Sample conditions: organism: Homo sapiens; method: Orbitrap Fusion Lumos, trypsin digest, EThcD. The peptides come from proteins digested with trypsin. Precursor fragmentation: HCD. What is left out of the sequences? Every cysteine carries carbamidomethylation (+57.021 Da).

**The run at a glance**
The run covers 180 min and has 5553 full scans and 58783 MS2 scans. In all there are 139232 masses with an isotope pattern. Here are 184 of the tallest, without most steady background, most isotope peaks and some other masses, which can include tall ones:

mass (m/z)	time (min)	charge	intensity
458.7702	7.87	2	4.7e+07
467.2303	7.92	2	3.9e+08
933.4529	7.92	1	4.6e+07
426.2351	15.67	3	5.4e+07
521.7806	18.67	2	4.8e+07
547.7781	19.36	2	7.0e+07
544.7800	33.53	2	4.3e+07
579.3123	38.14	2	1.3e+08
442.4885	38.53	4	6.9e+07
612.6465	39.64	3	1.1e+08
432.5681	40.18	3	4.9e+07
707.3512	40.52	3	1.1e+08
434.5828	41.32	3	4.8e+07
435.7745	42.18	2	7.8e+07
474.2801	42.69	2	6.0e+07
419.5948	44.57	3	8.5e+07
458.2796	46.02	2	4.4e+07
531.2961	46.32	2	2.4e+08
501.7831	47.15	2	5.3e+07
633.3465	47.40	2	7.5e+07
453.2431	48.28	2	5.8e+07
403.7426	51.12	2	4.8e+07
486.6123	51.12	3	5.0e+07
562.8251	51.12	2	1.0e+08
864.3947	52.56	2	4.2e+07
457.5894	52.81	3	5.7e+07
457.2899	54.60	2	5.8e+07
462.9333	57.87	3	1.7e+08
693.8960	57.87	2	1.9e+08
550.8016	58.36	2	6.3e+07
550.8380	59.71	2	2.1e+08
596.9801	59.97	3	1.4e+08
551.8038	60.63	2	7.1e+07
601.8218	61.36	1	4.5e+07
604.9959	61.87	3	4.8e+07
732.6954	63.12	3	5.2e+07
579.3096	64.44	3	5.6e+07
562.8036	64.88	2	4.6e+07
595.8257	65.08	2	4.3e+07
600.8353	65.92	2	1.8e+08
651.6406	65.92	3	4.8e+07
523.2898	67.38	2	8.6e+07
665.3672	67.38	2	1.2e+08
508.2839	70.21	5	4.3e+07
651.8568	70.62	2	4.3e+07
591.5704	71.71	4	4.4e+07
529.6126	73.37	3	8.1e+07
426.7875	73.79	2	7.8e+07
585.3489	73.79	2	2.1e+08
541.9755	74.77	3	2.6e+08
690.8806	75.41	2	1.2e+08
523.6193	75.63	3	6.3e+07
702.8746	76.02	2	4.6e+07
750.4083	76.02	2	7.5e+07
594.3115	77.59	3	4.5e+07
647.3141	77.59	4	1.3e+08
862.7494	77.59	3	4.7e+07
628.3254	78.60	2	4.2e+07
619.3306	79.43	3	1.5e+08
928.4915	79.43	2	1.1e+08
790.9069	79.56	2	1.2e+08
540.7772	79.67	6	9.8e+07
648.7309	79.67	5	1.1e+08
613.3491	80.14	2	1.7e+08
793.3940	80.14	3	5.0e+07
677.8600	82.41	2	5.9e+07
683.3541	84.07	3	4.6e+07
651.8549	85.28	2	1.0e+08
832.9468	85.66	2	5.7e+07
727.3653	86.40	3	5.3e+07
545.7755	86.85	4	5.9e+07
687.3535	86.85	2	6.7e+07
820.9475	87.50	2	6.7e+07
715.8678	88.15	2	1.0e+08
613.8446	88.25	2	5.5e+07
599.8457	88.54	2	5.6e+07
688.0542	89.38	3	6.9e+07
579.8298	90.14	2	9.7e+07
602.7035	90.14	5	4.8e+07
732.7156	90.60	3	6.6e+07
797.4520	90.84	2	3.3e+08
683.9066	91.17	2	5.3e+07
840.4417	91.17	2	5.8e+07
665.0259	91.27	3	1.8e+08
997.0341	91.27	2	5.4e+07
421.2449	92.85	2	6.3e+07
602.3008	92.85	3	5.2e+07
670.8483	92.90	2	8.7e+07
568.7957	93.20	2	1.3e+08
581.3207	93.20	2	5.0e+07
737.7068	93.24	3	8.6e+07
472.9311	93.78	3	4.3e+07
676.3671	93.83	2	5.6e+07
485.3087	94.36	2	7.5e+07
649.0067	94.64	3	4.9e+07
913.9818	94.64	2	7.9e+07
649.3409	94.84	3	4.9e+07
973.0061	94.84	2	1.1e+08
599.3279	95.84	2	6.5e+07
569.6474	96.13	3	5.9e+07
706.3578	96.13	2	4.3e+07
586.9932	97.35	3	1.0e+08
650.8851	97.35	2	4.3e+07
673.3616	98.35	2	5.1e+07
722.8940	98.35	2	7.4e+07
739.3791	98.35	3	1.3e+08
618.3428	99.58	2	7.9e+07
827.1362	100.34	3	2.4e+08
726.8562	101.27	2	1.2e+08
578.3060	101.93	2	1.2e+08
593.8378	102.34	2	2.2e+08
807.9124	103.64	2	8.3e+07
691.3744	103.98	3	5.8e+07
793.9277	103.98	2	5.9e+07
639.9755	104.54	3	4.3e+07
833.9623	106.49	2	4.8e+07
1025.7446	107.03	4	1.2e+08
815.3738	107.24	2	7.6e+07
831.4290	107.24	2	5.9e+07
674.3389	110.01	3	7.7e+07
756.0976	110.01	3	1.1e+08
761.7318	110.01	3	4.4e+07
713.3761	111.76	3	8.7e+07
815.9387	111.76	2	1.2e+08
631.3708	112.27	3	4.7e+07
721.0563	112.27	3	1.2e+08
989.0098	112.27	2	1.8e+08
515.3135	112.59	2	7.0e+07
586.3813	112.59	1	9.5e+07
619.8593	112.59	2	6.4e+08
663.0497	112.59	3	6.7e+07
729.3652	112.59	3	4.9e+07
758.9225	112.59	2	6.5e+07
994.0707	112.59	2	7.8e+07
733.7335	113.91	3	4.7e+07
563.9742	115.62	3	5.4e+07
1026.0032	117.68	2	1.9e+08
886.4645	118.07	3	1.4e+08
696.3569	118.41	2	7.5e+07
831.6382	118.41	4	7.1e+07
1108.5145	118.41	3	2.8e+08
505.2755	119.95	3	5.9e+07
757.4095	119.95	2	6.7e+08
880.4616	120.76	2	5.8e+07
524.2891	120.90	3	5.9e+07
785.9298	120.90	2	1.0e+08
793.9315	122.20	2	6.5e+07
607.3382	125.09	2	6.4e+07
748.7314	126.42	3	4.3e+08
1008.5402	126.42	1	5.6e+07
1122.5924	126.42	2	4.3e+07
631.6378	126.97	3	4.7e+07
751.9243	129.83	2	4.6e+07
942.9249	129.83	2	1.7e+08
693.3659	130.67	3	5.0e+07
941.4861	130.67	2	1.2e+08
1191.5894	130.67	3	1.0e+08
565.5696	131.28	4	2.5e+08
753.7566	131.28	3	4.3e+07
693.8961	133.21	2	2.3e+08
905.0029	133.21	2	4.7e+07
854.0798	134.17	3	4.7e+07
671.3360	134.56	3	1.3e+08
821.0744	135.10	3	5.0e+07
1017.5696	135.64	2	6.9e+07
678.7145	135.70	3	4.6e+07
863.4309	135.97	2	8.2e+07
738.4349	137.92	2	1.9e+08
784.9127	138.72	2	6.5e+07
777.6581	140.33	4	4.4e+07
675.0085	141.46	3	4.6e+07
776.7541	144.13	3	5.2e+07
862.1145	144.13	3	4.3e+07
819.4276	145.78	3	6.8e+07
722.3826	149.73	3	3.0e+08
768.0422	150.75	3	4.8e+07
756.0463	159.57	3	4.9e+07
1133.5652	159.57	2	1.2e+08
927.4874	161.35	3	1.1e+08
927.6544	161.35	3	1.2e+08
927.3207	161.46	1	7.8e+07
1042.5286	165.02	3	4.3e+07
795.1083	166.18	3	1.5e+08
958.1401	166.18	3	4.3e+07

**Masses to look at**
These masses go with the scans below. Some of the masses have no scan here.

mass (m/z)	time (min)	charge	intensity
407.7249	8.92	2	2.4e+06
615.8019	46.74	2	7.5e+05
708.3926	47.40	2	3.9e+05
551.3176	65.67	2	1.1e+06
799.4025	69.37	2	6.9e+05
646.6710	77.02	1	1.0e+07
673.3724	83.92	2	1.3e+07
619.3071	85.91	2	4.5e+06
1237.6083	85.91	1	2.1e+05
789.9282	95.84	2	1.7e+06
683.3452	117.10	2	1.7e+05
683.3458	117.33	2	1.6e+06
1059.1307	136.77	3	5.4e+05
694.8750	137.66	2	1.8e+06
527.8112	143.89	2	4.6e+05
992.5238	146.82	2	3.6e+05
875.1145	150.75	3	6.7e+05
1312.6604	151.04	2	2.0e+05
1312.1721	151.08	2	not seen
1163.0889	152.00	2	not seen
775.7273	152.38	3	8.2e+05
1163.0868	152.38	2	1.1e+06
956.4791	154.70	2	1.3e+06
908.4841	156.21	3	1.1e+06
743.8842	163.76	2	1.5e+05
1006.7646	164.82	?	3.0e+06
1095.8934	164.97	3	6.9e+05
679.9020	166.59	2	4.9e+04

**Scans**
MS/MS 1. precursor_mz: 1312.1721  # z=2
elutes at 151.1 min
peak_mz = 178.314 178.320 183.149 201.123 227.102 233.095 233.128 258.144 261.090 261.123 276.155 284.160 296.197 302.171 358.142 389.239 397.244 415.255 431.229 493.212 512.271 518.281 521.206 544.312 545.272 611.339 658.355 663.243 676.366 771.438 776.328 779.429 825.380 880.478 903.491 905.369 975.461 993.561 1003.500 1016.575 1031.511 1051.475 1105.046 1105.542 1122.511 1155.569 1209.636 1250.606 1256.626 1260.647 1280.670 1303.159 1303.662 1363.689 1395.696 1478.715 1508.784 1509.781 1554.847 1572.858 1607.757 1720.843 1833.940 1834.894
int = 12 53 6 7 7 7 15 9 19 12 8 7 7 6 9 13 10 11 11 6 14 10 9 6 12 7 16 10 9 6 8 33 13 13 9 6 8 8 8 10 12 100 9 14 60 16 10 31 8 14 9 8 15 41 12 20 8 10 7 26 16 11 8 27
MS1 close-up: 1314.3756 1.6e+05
Fragment assignments: {"276.155": "y2", "389.239": "y3", "518.281": "y4", "825.380": "y6", "1051.475": "y8", "1122.511": "y9", "1250.606": "y10", "1363.689": "y11", "1478.715": "y12", "1607.757": "y13", "1720.843": "y14", "1834.894": "y15", "1031.511": "y18++", "1105.046": "y19++", "1155.569": "y20++", "201.123": "b2", "415.255": "b4", "676.366": "b7", "903.491": "b9", "1016.575": "b10", "1260.647": "b12", "1572.858": "b15", "258.144": "y2-H2O", "296.197": "b3-H2O", "397.244": "b4-H2O", "544.312": "b5-H2O", "658.355": "b7-H2O", "771.438": "b8-H2O", "1554.847": "b15-H2O", "1303.159": "p-H2O++", "1303.662": "p-NH3++", "227.102": "int. PE", "284.160": "int. SIT-H2O", "302.171": "int. SIT", "663.243": "int. PECFE", "776.328": "int. PECFEI", "1105.542": "y19++ isotope"}
Candidate sequences: {"ISITFGGINLEDIKAPECFEIEK": 0.99}

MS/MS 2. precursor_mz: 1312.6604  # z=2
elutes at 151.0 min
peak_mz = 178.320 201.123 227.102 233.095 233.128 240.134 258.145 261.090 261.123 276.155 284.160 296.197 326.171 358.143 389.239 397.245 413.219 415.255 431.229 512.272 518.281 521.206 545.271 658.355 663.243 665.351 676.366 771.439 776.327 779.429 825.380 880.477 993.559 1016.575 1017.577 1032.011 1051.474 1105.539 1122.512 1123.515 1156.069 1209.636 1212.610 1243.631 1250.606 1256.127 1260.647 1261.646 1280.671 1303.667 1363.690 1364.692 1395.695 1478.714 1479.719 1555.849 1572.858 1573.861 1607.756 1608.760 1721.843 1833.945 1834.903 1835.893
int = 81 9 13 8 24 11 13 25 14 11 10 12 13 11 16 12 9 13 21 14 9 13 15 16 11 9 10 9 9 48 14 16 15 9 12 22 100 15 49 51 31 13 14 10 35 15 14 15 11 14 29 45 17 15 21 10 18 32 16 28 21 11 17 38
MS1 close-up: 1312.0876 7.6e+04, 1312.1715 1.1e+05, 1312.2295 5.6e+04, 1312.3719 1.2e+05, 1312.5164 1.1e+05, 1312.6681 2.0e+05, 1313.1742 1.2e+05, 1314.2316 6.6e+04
Fragment assignments: {"276.155": "y2", "389.239": "y3", "518.281": "y4", "665.351": "y5", "825.380": "y6", "1051.474": "y8", "1122.512": "y9", "1250.606": "y10", "1363.690": "y11", "1478.714": "y12", "1607.756": "y13", "1032.011": "y18++", "1105.539": "y19++", "1156.069": "y20++", "1212.610": "y21++", "1256.127": "y22++", "201.123": "b2", "415.255": "b4", "676.366": "b7", "1573.861": "b15", "258.145": "y2-H2O", "296.197": "b3-H2O", "397.245": "b4-H2O", "658.355": "b7-H2O", "771.439": "b8-H2O", "1243.631": "b12-H2O", "1555.849": "b15-H2O", "1303.667": "p-H2O++", "227.102": "int. PE", "663.243": "int. PECFE", "776.327": "int. PECFEI", "1123.515": "y9 isotope", "1364.692": "y11 isotope", "1479.719": "y12 isotope", "1608.760": "y13 isotope"}
Candidate sequences: {"ISITFGGIN[Deamidated]LEDIKAPECFEIEK": 0.25, "none of these": 0.75}

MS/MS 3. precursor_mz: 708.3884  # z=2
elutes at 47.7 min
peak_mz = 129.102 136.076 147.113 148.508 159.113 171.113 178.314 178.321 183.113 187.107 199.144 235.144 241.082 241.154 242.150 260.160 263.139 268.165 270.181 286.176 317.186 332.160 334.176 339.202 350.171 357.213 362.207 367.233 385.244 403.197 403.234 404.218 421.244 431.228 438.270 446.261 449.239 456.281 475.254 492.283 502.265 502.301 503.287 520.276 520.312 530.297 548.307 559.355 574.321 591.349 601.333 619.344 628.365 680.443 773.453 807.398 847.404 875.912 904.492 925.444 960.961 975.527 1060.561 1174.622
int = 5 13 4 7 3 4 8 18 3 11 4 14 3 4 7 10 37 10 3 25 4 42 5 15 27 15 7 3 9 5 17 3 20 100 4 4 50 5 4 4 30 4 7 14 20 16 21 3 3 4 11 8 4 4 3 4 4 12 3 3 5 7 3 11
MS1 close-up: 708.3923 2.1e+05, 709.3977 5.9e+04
Fragment assignments: {"147.113": "y1", "559.355": "y5", "773.453": "y7", "904.492": "y8", "975.527": "y9", "1174.622": "y11", "242.150": "b2", "129.102": "y1-H2O", "187.107": "y2-NH3"}
Candidate sequences: {"LQAQAMVDKLNGK": 0.90}

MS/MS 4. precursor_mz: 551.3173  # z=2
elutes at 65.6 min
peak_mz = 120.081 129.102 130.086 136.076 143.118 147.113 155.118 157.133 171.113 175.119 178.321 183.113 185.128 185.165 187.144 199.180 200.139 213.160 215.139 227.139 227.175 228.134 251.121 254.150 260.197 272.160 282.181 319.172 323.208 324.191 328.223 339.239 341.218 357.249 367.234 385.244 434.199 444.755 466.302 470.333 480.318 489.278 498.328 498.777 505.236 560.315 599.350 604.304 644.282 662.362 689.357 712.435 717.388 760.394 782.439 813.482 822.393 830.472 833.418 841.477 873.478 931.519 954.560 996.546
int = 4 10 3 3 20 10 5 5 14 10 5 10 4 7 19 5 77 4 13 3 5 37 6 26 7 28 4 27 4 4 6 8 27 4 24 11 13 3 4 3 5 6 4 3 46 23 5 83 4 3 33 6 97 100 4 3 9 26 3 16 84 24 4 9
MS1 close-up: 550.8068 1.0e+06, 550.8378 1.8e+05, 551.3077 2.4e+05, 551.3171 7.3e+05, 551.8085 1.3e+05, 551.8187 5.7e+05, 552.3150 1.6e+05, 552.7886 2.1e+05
Fragment assignments: {"175.119": "y1", "319.172": "y3", "434.199": "y4", "505.236": "y5", "604.304": "y6", "717.388": "y7", "830.472": "y8", "931.519": "y9", "171.113": "b2", "272.160": "b3", "385.244": "b4", "498.328": "b5", "254.150": "b3-H2O", "367.234": "b4-H2O", "480.318": "b5-H2O", "143.118": "a2", "357.249": "a4", "470.333": "a5", "185.165": "int. LV-CO", "187.144": "int. IT-CO", "199.180": "int. IL-CO", "213.160": "int. LV", "215.139": "int. IT", "227.175": "int. IL", "328.223": "int. ITI"}
Candidate sequences: {"GITILVADSGR": 0.99}
Probable second peptide in the scan: NLLAEANSLR (2+, m/z 550.81): b2 228.134, b3 341.218, y4 489.278, y5 560.315, y6 689.357, y7 760.394, y8 873.478

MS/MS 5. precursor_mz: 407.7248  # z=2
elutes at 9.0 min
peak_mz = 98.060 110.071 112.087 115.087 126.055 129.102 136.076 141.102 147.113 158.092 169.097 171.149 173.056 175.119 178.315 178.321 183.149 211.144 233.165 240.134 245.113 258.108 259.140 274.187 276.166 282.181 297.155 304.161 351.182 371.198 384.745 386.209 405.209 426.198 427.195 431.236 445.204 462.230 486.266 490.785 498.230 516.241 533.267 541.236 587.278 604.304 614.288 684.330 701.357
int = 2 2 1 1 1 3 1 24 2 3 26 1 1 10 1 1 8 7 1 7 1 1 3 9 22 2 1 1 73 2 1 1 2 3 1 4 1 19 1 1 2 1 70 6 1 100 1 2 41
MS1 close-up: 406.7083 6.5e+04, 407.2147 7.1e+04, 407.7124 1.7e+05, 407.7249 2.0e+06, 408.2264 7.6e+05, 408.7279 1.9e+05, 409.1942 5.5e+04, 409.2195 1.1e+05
Fragment assignments: {"175.119": "y1", "276.166": "y2", "405.209": "y3", "462.230": "y4", "533.267": "y5", "604.304": "y6", "701.357": "y7", "351.182": "y7++", "211.144": "b2", "282.181": "b3", "158.092": "y1-NH3", "259.140": "y2-NH3", "445.204": "y4-NH3", "516.241": "y5-NH3", "587.278": "y6-NH3", "684.330": "y7-NH3", "183.149": "a2", "141.102": "int. PA-CO", "169.097": "int. PA", "240.134": "int. PAA", "258.108": "int. AGE", "297.155": "int. PAAG", "426.198": "int. PAAGE", "112.087": "imm. R-NH3"}
Candidate sequences: {"IPAAGETR": 0.99}

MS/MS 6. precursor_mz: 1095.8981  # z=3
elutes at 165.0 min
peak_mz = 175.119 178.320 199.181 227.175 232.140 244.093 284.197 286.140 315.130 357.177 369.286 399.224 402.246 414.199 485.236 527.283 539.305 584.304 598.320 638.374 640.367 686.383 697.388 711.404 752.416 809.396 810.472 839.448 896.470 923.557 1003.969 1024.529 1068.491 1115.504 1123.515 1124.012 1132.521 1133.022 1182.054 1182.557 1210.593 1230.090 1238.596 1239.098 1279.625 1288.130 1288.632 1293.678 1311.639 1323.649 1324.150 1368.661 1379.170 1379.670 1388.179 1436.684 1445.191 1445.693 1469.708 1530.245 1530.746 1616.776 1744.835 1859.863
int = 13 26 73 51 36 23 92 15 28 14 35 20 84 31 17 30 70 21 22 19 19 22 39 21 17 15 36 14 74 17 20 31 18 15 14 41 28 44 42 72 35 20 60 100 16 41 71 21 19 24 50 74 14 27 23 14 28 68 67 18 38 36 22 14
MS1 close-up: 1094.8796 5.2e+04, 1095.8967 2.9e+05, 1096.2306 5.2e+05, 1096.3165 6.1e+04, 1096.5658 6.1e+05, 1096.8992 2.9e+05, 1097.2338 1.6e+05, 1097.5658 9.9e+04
Fragment assignments: {"175.119": "y1", "232.140": "y2", "402.246": "y4", "539.305": "y5", "638.374": "y6", "752.416": "y7", "839.448": "y8", "896.470": "y9", "1024.529": "y10", "1210.593": "y12", "1311.639": "y13", "1368.661": "y14", "1469.708": "y15", "1616.776": "y16", "1744.835": "y17", "1859.863": "y18", "1003.969": "y19++", "1068.491": "y20++", "1132.521": "y21++", "1182.054": "y22++", "1238.596": "y23++", "1288.130": "y24++", "1323.649": "y25++", "1445.191": "y27++", "1530.245": "y29++", "227.175": "b2", "284.197": "b3", "640.367": "b6", "711.404": "b7", "810.472": "b8", "923.557": "b9", "1123.515": "y21-H2O++", "1124.012": "y21-NH3++", "1230.090": "y23-NH3++", "1279.625": "y24-NH3++", "1379.170": "y26-NH3++", "1436.684": "y27-NH3++", "199.181": "a2", "244.093": "int. DQ", "286.140": "int. GID", "315.130": "int. DQA", "357.177": "int. IDQ", "399.224": "int. LGID", "414.199": "int. GIDQ", "1133.022": "y21++ isotope", "1182.557": "y22++ isotope", "1239.098": "y23++ isotope", "1288.632": "y24++ isotope", "1324.150": "y25++ isotope", "1379.670": "y26-NH3++ isotope", "1445.693": "y27++ isotope", "1530.746": "y29++ isotope"}
Candidate sequences: {"LLGIDQAVLVQEFDQFTGTDAQGSNVHGLGR": 0.90}

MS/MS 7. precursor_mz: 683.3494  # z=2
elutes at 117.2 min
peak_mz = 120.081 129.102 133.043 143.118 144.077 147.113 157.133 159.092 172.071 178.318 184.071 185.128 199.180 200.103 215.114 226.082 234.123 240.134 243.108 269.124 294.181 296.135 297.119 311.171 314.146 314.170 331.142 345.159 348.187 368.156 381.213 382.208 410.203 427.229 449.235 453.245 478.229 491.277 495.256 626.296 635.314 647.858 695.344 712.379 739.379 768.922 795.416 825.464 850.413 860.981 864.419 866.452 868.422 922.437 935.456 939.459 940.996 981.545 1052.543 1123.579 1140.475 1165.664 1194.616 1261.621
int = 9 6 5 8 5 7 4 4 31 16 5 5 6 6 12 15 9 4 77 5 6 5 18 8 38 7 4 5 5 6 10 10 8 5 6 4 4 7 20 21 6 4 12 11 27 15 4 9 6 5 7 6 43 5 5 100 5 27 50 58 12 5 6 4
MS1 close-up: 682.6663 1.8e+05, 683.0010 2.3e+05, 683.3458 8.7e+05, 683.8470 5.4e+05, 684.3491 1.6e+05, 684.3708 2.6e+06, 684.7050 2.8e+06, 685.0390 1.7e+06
Fragment assignments: {"147.113": "y1", "294.181": "y2", "381.213": "y3", "495.256": "y4", "626.296": "y5", "739.379": "y6", "868.422": "y7", "939.459": "y8", "1052.543": "y9", "1123.579": "y10", "1194.616": "y11", "172.071": "b2", "243.108": "b3", "314.146": "b4", "427.229": "b5", "129.102": "y1-H2O", "478.229": "y4-NH3", "850.413": "y7-H2O", "922.437": "y8-NH3", "226.082": "b3-NH3", "296.135": "b4-H2O", "297.119": "b4-NH3", "410.203": "b5-NH3", "144.077": "a2", "215.114": "a3", "157.133": "int. AL-CO", "185.128": "int. AL", "200.103": "int. GAA", "314.170": "int. LAE", "120.081": "imm. F"}
Candidate sequences: {"NGAALAELMNSFK": 0.90}
Probable second peptide in the scan: NFNWAHLDIAGTAWTSGGK (3+, m/z 682.67): y4 348.187, y5 449.235, y6 635.314, y9 864.419, y10 935.456

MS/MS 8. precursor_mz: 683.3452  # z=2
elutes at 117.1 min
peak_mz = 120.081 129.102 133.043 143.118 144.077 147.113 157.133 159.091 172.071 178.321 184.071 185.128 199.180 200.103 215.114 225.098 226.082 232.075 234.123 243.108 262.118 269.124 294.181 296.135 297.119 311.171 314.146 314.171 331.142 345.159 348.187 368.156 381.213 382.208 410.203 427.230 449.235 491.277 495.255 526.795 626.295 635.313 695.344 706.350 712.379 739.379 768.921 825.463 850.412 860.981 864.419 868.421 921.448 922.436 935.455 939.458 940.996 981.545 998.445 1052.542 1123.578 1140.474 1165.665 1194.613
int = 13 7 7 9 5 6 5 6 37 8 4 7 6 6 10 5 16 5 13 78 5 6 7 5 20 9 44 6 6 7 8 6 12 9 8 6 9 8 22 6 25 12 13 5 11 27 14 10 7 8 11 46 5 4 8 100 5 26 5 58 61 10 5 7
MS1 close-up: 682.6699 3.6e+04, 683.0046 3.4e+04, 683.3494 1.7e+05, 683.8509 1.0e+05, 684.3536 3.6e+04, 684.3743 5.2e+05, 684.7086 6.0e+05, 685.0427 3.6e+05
The same precursor as scan 7 and at about the same time. Recurring here: that scan's y4, y5, y6, y7, y8, y9, y10 and y11.
Fragment assignments: {"147.113": "y1", "294.181": "y2", "381.213": "y3", "495.255": "y4", "626.295": "y5", "739.379": "y6", "868.421": "y7", "939.458": "y8", "1052.542": "y9", "1123.578": "y10", "1194.613": "y11", "172.071": "b2", "243.108": "b3", "314.146": "b4", "427.230": "b5", "129.102": "y1-H2O", "850.412": "y7-H2O", "921.448": "y8-H2O", "922.436": "y8-NH3", "225.098": "b3-H2O", "226.082": "b3-NH3", "296.135": "b4-H2O", "297.119": "b4-NH3", "410.203": "b5-NH3", "144.077": "a2", "215.114": "a3", "157.133": "int. AL-CO", "185.128": "int. AL", "200.103": "int. GAA", "314.171": "int. LAE", "120.081": "imm. F"}
Candidate sequences: {"NGAALAELMNSFK": 0.99}
Probable second peptide in the scan: NFNWAHLDIAGTAWTSGGK (3+, m/z 682.67): b2 262.118, y4 348.187, y5 449.235, y6 635.313, y7 706.350, y9 864.419, y10 935.455, b8 998.445

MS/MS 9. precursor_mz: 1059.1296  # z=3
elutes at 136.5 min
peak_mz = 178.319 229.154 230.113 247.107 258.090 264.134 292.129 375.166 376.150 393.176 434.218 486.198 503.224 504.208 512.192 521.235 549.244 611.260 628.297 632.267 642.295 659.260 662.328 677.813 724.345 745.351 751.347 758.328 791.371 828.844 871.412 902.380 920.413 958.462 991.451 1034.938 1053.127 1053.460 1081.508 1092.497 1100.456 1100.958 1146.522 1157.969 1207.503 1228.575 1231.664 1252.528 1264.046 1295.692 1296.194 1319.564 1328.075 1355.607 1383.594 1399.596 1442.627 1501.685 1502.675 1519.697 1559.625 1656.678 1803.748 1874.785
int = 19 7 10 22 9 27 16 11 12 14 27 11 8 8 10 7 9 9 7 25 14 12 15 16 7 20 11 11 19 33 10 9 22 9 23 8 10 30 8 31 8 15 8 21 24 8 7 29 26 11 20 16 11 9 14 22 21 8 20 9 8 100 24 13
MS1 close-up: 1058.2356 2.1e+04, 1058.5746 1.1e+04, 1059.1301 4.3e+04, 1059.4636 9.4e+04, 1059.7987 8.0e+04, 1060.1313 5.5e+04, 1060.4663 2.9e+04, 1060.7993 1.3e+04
Fragment assignments: {"434.218": "y3", "549.244": "y4", "662.328": "y5", "791.371": "y6", "920.413": "y7", "991.451": "y8", "1092.497": "y9", "1252.528": "y10", "1399.596": "y11", "1559.625": "y12", "1656.678": "y13", "828.844": "y13++", "1803.748": "y14", "902.380": "y14++", "1874.785": "y15", "1034.938": "y17++", "1100.456": "y18++", "1157.969": "y19++", "1207.503": "y20++", "1264.046": "y21++", "1328.075": "y22++", "1442.627": "y24++", "292.129": "b2", "393.176": "b3", "521.235": "b4", "1519.697": "b13", "1319.564": "y22-NH3++", "1383.594": "y23-NH3++", "375.166": "b3-H2O", "376.150": "b3-NH3", "503.224": "b4-H2O", "504.208": "b4-NH3", "632.267": "b5-NH3", "745.351": "b6-NH3", "958.462": "b8-H2O", "1146.522": "b10-H2O", "642.295": "b11-H2O++", "1355.607": "b12-NH3", "677.813": "b12-H2O++", "1501.685": "b13-H2O", "1502.675": "b13-NH3", "751.347": "b13-H2O++", "264.134": "a2", "1053.127": "p-H2O+++", "1053.460": "p-NH3+++", "230.113": "int. TQ", "258.090": "int. PC", "1100.958": "y18++ isotope"}
Candidate sequences: {"QYTQQLVDMGHAFPCFCTAEELDQMR": 0.99}

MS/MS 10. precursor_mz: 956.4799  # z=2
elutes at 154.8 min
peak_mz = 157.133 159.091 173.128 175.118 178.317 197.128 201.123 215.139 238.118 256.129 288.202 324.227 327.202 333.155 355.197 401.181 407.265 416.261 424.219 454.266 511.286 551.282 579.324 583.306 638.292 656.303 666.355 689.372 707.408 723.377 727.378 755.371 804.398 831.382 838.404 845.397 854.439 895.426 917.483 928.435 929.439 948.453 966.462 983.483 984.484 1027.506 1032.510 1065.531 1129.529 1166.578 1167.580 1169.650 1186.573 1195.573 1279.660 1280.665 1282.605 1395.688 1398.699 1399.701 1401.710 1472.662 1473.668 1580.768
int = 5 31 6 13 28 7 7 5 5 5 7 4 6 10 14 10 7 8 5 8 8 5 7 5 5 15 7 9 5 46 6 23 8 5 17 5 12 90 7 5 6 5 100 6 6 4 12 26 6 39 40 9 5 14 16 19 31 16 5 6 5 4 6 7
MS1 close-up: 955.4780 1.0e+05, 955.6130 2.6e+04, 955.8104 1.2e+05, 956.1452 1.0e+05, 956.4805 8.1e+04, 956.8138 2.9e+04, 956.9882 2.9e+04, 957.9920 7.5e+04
Fragment assignments: {"175.118": "y1", "288.202": "y2", "689.372": "y5", "804.398": "y6", "917.483": "y7", "1032.510": "y8", "1195.573": "y9", "1282.605": "y10", "1395.688": "y11", "1580.768": "y13", "157.133": "a2", "159.091": "imm. W"}
Candidate sequences: {"AIFGQLSYDIDNWTLR": 0.99}
Probable second peptide in the scan: VDWPSAVVEGGSSGSGLLTVAGDGSYQLR (3+, m/z 955.47): b3 401.181, y3 416.261, y4 579.324, b6 656.303, y5 666.355, y6 723.377, b7 755.371, y7 838.404, b8 854.439, y8 895.426, y9 966.462, b9 983.483, y10 1065.531, y11 1166.578, y12 1279.660, b16 1472.662

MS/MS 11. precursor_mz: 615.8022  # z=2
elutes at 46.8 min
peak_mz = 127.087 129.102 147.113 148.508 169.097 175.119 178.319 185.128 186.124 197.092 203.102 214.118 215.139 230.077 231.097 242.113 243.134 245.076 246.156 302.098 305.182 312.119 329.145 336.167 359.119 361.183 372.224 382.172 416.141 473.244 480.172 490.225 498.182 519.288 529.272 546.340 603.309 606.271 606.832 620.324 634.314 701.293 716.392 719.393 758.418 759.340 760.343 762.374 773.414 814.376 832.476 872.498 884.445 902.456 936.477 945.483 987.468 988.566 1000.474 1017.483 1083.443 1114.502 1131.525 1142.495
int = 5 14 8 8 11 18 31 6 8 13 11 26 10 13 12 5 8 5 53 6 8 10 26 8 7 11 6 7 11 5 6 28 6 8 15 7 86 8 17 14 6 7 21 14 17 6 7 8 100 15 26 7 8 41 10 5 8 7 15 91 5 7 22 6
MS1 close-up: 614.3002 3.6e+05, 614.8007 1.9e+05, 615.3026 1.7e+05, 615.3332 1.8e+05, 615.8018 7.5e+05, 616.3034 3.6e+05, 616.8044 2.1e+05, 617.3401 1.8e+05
Fragment assignments: no ion series assigned
Candidate sequences: unassigned

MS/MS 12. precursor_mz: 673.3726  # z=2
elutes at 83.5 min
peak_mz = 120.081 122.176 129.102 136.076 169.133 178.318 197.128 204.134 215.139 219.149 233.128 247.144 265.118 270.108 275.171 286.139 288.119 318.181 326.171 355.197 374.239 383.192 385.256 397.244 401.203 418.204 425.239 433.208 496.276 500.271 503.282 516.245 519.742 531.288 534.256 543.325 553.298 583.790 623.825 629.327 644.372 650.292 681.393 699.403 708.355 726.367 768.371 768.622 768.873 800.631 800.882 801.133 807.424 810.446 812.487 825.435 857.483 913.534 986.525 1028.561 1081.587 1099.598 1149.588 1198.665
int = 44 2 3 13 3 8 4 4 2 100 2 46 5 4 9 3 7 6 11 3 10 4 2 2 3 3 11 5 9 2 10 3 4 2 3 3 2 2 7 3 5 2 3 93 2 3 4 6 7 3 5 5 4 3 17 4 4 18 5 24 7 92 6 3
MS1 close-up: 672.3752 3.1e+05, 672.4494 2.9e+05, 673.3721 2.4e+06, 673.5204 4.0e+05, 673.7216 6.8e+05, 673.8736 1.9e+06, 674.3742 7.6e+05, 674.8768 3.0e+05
Fragment assignments: {"204.134": "y2", "275.171": "y3", "374.239": "y4", "503.282": "y5", "699.403": "y7", "812.487": "y8", "913.534": "y9", "1028.561": "y10", "1099.598": "y11", "1198.665": "y12", "247.144": "b2", "318.181": "b3", "433.208": "b4", "534.256": "b5", "129.102": "y1-H2O", "681.393": "y7-H2O", "1081.587": "y11-H2O", "516.245": "b5-H2O", "629.327": "b6-H2O", "219.149": "a2", "169.133": "int. PV-CO", "197.128": "int. PV", "215.139": "int. TL", "270.108": "int. ADT-H2O", "286.139": "int. VAD", "288.119": "int. ADT", "326.171": "int. PVE", "401.203": "int. ADTL", "425.239": "int. PVEV", "496.276": "int. PVEVA", "553.298": "int. PVEVAG", "120.081": "imm. F"}
Candidate sequences: {"FVADTLPVEVAGK": 0.99}

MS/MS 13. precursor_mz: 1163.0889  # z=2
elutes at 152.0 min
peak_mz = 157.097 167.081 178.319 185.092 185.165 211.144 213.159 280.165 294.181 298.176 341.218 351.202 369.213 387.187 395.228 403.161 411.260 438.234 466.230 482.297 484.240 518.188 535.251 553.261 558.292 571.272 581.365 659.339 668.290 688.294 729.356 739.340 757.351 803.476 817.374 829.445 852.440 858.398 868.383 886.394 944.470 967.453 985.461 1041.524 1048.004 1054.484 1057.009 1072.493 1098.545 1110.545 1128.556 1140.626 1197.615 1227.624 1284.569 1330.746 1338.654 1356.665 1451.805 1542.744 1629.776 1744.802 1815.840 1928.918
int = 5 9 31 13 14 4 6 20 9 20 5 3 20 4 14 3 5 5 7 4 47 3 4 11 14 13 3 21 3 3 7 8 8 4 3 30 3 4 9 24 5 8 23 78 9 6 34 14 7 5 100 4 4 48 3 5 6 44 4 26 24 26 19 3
Fragment assignments: {"294.181": "y2", "395.228": "y3", "558.292": "y4", "659.339": "y5", "829.445": "y7", "944.470": "y8", "1041.524": "y9", "1128.556": "y10", "1227.624": "y11", "1356.665": "y12", "1542.744": "y13", "1629.776": "y14", "1744.802": "y15", "1815.840": "y16", "1928.918": "y17", "1057.009": "y19++", "213.159": "b2", "581.365": "b6", "1098.545": "b10", "1197.615": "b11", "1110.545": "y10-H2O", "1338.654": "y12-H2O", "1048.004": "y19-H2O++", "185.165": "a2", "157.097": "int. PS-CO", "167.081": "int. PS-H2O", "185.092": "int. PS", "280.165": "int. PSL-H2O", "298.176": "int. PSL", "369.213": "int. PSLA", "387.187": "int. SLAD", "403.161": "int. SWE", "484.240": "int. PSLAD", "518.188": "int. DSWE", "571.272": "int. PSLADS"}
Candidate sequences: {"LVPSLADSWEVSPDGLTYTFK": 0.99}

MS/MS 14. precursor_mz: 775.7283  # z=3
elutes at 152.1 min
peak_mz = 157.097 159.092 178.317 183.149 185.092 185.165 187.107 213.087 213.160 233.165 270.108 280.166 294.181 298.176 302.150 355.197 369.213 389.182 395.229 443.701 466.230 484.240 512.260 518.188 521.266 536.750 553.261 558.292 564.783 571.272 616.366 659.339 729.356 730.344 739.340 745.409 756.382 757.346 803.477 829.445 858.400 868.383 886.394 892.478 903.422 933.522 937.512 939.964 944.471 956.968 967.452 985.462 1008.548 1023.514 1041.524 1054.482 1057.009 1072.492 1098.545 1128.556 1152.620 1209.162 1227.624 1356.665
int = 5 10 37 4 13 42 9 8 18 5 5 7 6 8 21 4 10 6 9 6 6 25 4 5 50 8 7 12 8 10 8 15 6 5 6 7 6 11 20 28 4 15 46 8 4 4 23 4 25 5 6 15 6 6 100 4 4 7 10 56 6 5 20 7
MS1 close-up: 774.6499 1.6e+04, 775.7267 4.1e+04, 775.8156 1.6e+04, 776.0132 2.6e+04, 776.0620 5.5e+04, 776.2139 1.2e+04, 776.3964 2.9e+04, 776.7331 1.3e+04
Same neutral mass as scan 13, at another charge and at about the same time. Shared peaks include scan 13's y5, y7, y8, y9, y10, y11, y12 and y19++.
Fragment assignments: {"294.181": "y2", "395.229": "y3", "558.292": "y4", "659.339": "y5", "829.445": "y7", "944.471": "y8", "1041.524": "y9", "521.266": "y9++", "1128.556": "y10", "564.783": "y10++", "1227.624": "y11", "1356.665": "y12", "1057.009": "y19++", "213.160": "b2", "1098.545": "b10", "1023.514": "y9-H2O", "512.260": "y9-H2O++", "185.165": "a2", "157.097": "int. PS-CO", "185.092": "int. PS", "187.107": "int. VS", "213.087": "int. PD", "270.108": "int. PDG", "280.166": "int. PSL-H2O", "298.176": "int. PSL", "369.213": "int. PSLA", "484.240": "int. PSLAD", "518.188": "int. DSWE", "571.272": "int. PSLADS", "159.092": "imm. W"}
Candidate sequences: {"LVPSLADSWEVSPDGLTYTFK": 0.99}

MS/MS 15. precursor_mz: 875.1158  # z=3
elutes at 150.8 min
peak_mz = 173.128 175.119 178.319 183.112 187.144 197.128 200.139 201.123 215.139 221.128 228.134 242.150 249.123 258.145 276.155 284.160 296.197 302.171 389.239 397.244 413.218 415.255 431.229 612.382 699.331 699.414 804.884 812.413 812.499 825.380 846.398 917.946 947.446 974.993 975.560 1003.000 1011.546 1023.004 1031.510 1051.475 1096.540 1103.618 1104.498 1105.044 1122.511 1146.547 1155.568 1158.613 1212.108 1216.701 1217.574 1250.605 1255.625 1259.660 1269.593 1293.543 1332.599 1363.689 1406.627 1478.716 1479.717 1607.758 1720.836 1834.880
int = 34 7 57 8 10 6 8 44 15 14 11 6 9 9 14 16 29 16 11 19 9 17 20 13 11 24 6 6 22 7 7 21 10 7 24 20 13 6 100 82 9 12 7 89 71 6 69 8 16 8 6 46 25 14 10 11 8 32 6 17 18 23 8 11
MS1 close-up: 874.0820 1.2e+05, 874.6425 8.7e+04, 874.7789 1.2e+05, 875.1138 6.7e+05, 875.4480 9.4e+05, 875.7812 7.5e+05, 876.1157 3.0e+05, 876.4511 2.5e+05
The same neutral mass as scan 1, in a different charge state and at about the same time. Shared peaks include that scan's y11, y12, y13, y14, y15, y18++, y19++ and y20++.
Fragment assignments: {"276.155": "y2", "389.239": "y3", "825.380": "y6", "1051.475": "y8", "1122.511": "y9", "1250.605": "y10", "1363.689": "y11", "1478.716": "y12", "1607.758": "y13", "1720.836": "y14", "1834.880": "y15", "917.946": "y15++", "1003.000": "y17++", "1031.510": "y18++", "1105.044": "y19++", "1155.568": "y20++", "1212.108": "y21++", "1255.625": "y22++", "201.123": "b2", "415.255": "b4", "258.145": "y2-H2O", "1104.498": "y9-H2O", "1023.004": "y18-NH3++", "1096.540": "y19-NH3++", "183.112": "b2-H2O", "296.197": "b3-H2O", "397.244": "b4-H2O", "173.128": "a2", "187.144": "int. IT-CO", "197.128": "int. IT-H2O", "200.139": "int. KA", "215.139": "int. IT", "221.128": "int. TF-CO", "228.134": "int. IN", "249.123": "int. TF", "284.160": "int. SIT-H2O", "302.171": "int. SIT", "1479.717": "y12 isotope"}
Candidate sequences: {"ISITFGGINLEDIKAPECFEIEK": 0.99}
Probable second peptide in the scan: FAM[Oxidation]SSFKDESFILQYLSPQVIR (3+, m/z 874.78): y1 175.119, y5 612.382, y6 699.414, y7 812.499, y8 975.560, y9 1103.618, y10 1216.701, b11 1293.543, b12 1406.627

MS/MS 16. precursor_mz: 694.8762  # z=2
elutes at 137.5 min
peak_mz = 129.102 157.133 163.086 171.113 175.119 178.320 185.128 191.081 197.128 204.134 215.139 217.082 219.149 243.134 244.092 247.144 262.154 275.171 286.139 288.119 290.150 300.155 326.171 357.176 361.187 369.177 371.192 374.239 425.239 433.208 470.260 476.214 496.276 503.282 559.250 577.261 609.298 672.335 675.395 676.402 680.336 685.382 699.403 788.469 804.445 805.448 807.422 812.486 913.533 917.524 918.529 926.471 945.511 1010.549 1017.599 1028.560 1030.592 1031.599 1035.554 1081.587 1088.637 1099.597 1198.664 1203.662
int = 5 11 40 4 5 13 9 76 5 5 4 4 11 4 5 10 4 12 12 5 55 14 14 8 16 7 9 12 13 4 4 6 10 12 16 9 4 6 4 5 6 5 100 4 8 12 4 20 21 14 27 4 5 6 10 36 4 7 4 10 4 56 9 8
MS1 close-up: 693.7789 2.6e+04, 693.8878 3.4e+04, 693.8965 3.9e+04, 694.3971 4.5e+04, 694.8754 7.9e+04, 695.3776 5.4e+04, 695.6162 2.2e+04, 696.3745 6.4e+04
Relative to scan 12, the neutral mass is about 43.01 Da heavier. Recurring here: that scan's y4, y5, y7, y8, y9, y10, y11 and y12. Shifted by that mass: scan 12's b2 to 290.150, b3 to 361.187, b4 to 476.214, b5 to 577.261.
Fragment assignments: {"204.134": "y2", "275.171": "y3", "374.239": "y4", "503.282": "y5", "699.403": "y7", "812.486": "y8", "913.533": "y9", "1028.560": "y10", "1099.597": "y11", "1198.664": "y12", "191.081": "b1", "290.150": "b2", "361.187": "b3", "476.214": "b4", "577.261": "b5", "129.102": "y1-H2O", "1010.549": "y10-H2O", "1081.587": "y11-H2O", "559.250": "b5-H2O", "672.335": "b6-H2O", "163.086": "a1", "262.154": "a2", "171.113": "int. VA", "197.128": "int. PV", "215.139": "int. TL", "217.082": "int. DT", "286.139": "int. VAD", "288.119": "int. ADT", "300.155": "int. EVA", "326.171": "int. PVE", "357.176": "int. EVAG", "425.239": "int. PVEV", "496.276": "int. PVEVA"}
Candidate sequences: {"[Carbamyl]-FVADTLPVEVAGK": 0.85, "none of these": 0.15}

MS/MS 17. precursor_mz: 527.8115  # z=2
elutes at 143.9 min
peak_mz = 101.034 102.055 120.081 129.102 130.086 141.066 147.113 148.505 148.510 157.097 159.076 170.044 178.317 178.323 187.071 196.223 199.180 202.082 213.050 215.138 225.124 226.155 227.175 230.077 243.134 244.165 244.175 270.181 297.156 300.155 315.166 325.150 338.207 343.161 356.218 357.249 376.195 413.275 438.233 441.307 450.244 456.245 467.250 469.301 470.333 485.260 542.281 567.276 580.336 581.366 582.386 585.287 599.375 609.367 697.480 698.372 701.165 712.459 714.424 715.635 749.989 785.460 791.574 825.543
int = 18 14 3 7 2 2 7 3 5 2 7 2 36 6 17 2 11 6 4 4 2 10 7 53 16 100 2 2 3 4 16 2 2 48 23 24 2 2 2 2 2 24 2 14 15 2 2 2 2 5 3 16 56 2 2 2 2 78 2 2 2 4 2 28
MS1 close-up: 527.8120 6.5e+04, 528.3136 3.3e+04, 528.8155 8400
Fragment assignments: {"147.113": "y1", "244.165": "y2", "357.249": "y3", "470.333": "y4", "599.375": "y5", "712.459": "y6", "825.543": "y7", "413.275": "y7++", "101.034": "b1", "230.077": "b2", "343.161": "b3", "456.245": "b4", "585.287": "b5", "698.372": "b6", "129.102": "y1-H2O", "130.086": "y1-NH3", "226.155": "y2-H2O", "581.366": "y5-H2O", "325.150": "b3-H2O", "438.233": "b4-H2O", "567.276": "b5-H2O", "202.082": "a2", "315.166": "a3", "199.180": "int. LL-CO", "215.138": "int. EL-CO", "225.124": "int. EL-H2O", "227.175": "int. LL", "243.134": "int. EL", "338.207": "int. ELL-H2O", "356.218": "int. ELL", "469.301": "int. LLEI", "485.260": "int. ELLE", "102.055": "imm. E"}
Candidate sequences: {"[Carbamyl]-GELLEILPK": 0.45, "[Carbamyl]-GELLELLPK": 0.45}

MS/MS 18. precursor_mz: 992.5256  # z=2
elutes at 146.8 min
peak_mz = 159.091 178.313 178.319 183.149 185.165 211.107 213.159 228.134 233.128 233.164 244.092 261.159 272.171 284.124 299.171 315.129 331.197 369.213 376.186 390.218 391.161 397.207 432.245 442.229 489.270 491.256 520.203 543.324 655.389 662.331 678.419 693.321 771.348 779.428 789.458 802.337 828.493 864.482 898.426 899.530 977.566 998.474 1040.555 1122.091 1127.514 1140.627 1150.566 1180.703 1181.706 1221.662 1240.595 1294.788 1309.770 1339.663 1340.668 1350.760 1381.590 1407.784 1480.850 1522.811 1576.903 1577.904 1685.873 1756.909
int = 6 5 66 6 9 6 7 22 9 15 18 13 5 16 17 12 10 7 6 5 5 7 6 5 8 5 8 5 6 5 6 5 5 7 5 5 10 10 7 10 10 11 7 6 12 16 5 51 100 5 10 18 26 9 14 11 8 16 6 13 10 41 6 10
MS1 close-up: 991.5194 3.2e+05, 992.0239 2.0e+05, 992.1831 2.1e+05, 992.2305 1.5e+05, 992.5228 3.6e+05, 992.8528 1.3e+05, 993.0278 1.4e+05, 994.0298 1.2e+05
Fragment assignments: {"678.419": "y6", "864.482": "y8", "977.566": "y9", "1140.627": "y10", "1350.760": "y12", "1407.784": "y13", "1522.811": "y14", "1685.873": "y15", "1756.909": "y16", "228.134": "b2", "299.171": "b3", "211.107": "b2-NH3"}
Candidate sequences: {"VQAYDGPIYIADAALYLK": 0.99}
Probable second peptide in the scan: SGCTPADLPALATAISALPR (2+, m/z 991.52): y2 272.171, y5 543.324, b8 802.337, y8 828.493, y9 899.530, y12 1180.703, y16 1576.903

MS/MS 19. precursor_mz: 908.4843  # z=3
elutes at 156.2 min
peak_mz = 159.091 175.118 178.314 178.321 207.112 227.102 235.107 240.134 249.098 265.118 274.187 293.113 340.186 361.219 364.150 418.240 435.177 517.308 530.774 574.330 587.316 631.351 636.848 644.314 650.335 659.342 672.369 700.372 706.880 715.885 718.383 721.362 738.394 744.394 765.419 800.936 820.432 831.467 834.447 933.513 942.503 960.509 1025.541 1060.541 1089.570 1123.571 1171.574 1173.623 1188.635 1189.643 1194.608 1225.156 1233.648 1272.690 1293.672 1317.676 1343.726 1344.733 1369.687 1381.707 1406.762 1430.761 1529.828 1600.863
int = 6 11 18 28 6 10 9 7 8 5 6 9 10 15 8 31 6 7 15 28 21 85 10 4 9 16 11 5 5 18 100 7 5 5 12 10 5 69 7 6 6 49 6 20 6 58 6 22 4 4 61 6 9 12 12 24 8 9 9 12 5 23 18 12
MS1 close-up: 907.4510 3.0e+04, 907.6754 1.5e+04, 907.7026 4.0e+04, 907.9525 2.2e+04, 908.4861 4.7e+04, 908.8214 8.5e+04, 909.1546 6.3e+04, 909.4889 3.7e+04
Fragment assignments: {"175.118": "y1", "574.330": "y6", "631.351": "y7", "718.383": "y8", "831.467": "y9", "960.509": "y10", "1123.571": "y11", "1194.608": "y12", "1293.672": "y13", "1406.762": "y14", "1233.648": "y24++", "1188.635": "b12", "1317.676": "b13", "659.342": "b13++", "1430.761": "b14", "715.885": "b14++", "1529.828": "b15", "765.419": "b15++", "1600.863": "b16", "800.936": "b16++", "700.372": "y8-H2O", "942.503": "y10-H2O", "240.134": "b3-H2O", "650.335": "b13-H2O++", "706.880": "b14-H2O++", "207.112": "int. AY-CO", "227.102": "int. PE", "235.107": "int. AY", "265.118": "int. YE-CO", "293.113": "int. YE", "340.186": "int. LPE", "364.150": "int. AYE", "1189.643": "b12 isotope"}
Candidate sequences: {"GSLPEILAAHQAELVAYELSGSLAGAR": 0.90}

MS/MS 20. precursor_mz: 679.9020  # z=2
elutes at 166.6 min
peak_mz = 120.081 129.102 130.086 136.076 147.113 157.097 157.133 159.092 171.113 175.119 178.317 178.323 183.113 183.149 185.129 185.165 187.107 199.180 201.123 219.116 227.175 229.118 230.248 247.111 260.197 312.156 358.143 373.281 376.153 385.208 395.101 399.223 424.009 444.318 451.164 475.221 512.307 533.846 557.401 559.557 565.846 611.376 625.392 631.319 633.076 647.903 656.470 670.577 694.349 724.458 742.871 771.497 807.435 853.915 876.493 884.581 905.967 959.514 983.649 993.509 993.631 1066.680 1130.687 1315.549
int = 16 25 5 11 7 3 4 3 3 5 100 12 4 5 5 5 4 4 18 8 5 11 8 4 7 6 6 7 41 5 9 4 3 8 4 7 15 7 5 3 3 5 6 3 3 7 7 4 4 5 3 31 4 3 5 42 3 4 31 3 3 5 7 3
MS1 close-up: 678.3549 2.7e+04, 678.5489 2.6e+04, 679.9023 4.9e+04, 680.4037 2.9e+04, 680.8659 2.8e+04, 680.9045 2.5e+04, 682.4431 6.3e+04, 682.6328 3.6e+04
Fragment assignments: {"147.113": "y1", "260.197": "y2", "373.281": "y3", "444.318": "y4", "557.401": "y5", "656.470": "y6", "771.497": "y7", "884.581": "y8", "983.649": "y9", "1130.687": "y10", "565.846": "y10++", "229.118": "b2", "376.153": "b3", "475.221": "b4", "129.102": "y1-H2O", "130.086": "y1-NH3", "1066.680": "y10-CH4SO", "533.846": "y10-CH4SO++", "312.156": "b3-CH4SO", "358.143": "b3-H2O", "201.123": "a2", "647.903": "p-CH4SO++", "157.133": "int. LA-CO", "185.129": "int. LA", "199.180": "int. LI-CO", "219.116": "int. M[Oxidation]V-CO", "227.175": "int. LI", "247.111": "int. M[Oxidation]V", "399.223": "int. DVLA"}
Candidate sequences: {"DLM[Oxidation]VLDVLALIK": 0.99}

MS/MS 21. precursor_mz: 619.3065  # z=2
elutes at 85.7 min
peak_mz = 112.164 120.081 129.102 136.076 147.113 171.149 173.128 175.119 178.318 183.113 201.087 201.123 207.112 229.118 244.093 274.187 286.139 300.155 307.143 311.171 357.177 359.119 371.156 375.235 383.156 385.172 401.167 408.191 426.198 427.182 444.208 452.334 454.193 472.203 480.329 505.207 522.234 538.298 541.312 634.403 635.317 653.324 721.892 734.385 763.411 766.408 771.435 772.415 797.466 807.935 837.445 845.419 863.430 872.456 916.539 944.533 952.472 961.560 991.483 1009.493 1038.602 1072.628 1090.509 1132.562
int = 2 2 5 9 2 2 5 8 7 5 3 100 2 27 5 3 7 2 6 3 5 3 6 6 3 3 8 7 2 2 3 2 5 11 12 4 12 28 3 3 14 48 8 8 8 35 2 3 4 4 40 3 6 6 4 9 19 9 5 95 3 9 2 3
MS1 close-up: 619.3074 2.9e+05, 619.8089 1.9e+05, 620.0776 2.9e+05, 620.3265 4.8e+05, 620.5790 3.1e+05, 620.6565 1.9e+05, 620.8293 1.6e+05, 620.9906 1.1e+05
Fragment assignments: {"175.119": "y1", "274.187": "y2", "375.235": "y3", "538.298": "y4", "653.324": "y5", "766.408": "y6", "837.445": "y7", "952.472": "y8", "1009.493": "y9", "229.118": "b2", "286.139": "b3", "401.167": "b4", "472.203": "b5", "635.317": "y5-H2O", "991.483": "y9-H2O", "383.156": "b4-H2O", "454.193": "b5-H2O", "201.123": "a2", "444.208": "a5", "244.093": "int. GDA", "300.155": "int. DAI", "357.177": "int. LGDA", "136.076": "imm. Y"}
Candidate sequences: {"DLGDAIDYTVR": 0.99}
Probable second peptide in the scan: RPLLPGYFKPSADTAEVLNTCK (4+, m/z 620.07): y1 147.113, y2 307.143, y3 408.191, b4 480.329, y4 522.234, b6 634.403, y6 734.385, b7 797.466, y7 863.430, b8 944.533, b9 1072.628

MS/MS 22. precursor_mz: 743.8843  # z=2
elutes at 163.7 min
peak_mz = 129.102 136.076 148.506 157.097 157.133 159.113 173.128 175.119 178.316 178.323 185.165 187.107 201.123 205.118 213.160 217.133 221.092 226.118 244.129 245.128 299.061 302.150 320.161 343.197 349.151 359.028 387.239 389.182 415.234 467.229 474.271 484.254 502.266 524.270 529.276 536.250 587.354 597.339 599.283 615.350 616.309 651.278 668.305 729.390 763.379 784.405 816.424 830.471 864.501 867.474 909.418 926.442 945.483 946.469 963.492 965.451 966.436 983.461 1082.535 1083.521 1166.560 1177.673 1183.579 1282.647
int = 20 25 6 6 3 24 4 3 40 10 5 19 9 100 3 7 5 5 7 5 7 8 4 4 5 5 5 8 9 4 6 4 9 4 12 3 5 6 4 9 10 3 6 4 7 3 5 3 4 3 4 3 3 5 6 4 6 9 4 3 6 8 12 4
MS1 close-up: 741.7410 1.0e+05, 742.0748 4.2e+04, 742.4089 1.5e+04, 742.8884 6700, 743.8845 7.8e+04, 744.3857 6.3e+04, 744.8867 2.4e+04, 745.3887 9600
Fragment assignments: {"205.118": "y2", "524.270": "y5", "201.123": "b2", "502.266": "b5", "615.350": "b6", "729.390": "b7", "816.424": "b8", "963.492": "b9", "1183.579": "b11", "1282.647": "b12", "187.107": "y2-H2O", "343.197": "y4-H2O", "484.254": "b5-H2O", "597.339": "b6-H2O", "945.483": "b9-H2O", "946.469": "b9-NH3", "1166.560": "b11-NH3", "173.128": "a2", "474.271": "a5", "587.354": "a6", "129.102": "int. GV-CO", "157.097": "int. GV", "217.133": "int. PF-CO", "221.092": "int. YG", "226.118": "int. GVS-H2O", "244.129": "int. GVS", "245.128": "int. PF", "302.150": "int. PFG", "320.161": "int. YGV", "349.151": "int. NSF", "389.182": "int. SPFG", "415.234": "int. PFGL", "467.229": "int. FYGV", "529.276": "int. PFGLN", "616.309": "int. PFGLNS", "136.076": "imm. Y"}
Candidate sequences: {"ISPFGLNSFYGVSV": 0.99}

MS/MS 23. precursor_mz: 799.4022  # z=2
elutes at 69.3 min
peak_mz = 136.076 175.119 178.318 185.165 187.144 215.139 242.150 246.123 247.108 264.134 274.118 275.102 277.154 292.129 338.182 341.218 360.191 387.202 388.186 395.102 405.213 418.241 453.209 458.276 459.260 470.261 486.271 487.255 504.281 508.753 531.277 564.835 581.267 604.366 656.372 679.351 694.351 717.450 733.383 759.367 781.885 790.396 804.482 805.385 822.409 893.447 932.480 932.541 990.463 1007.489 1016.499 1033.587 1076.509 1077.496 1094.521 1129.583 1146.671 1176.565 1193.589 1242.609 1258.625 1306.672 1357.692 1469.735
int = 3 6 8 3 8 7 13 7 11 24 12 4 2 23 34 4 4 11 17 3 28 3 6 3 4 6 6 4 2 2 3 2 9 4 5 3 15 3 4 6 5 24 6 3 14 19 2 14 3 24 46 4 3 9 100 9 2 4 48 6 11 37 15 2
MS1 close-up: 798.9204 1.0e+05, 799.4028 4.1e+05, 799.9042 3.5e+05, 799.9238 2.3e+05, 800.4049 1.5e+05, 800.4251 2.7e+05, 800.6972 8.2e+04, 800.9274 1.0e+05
Fragment assignments: {"175.119": "y1", "338.182": "y2", "453.209": "y3", "581.267": "y4", "694.351": "y5", "822.409": "y6", "893.447": "y7", "1007.489": "y8", "1094.521": "y9", "1193.589": "y10", "1306.672": "y11", "1469.735": "y12", "292.129": "b2", "405.213": "b3", "504.281": "b4", "805.385": "y6-NH3", "990.463": "y8-NH3", "1076.509": "y9-H2O", "1077.496": "y9-NH3", "1176.565": "y10-NH3", "274.118": "b2-H2O", "275.102": "b2-NH3", "387.202": "b3-H2O", "388.186": "b3-NH3", "486.271": "b4-H2O", "487.255": "b4-NH3", "759.367": "b7-NH3", "1242.609": "b11-H2O", "264.134": "a2", "790.396": "p-H2O++", "242.150": "int. QL", "277.154": "int. YL", "136.076": "imm. Y"}
Candidate sequences: {"QYLVSNAQLQDYR": 0.99}

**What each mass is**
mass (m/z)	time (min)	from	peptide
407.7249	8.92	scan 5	IPAAGETR
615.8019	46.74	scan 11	no label
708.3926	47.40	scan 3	LQAQAMVDKLNGK
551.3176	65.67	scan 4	GITILVADSGR
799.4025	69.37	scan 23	QYLVSNAQLQDYR
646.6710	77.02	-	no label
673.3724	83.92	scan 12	FVADTLPVEVAGK
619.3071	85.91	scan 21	DLGDAIDYTVR
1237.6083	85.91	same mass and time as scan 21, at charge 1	DLGDAIDYTVR
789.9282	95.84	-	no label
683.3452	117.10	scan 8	NGAALAELMNSFK
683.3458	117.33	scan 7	NGAALAELMNSFK
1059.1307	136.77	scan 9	QYTQQLVDMGHAFPCFCTAEELDQMR
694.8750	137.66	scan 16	[Carbamyl]-FVADTLPVEVAGK
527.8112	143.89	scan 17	[Carbamyl]-GELLEILPK (I or L uncertain)
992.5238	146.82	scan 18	VQAYDGPIYIADAALYLK
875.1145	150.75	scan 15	ISITFGGINLEDIKAPECFEIEK
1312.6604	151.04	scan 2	ISITFGGIN[Deamidated]LEDIKAPECFEIEK (only a guess)
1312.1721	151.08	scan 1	ISITFGGINLEDIKAPECFEIEK
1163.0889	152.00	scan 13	LVPSLADSWEVSPDGLTYTFK
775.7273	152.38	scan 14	LVPSLADSWEVSPDGLTYTFK
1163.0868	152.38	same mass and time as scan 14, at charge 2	LVPSLADSWEVSPDGLTYTFK
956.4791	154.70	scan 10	AIFGQLSYDIDNWTLR
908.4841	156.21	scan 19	GSLPEILAAHQAELVAYELSGSLAGAR
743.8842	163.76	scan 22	ISPFGLNSFYGVSV
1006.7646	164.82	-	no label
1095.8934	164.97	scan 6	LLGIDQAVLVQEFDQFTGTDAQGSNVHGLGR
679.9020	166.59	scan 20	DLM[Oxidation]VLDVLALIK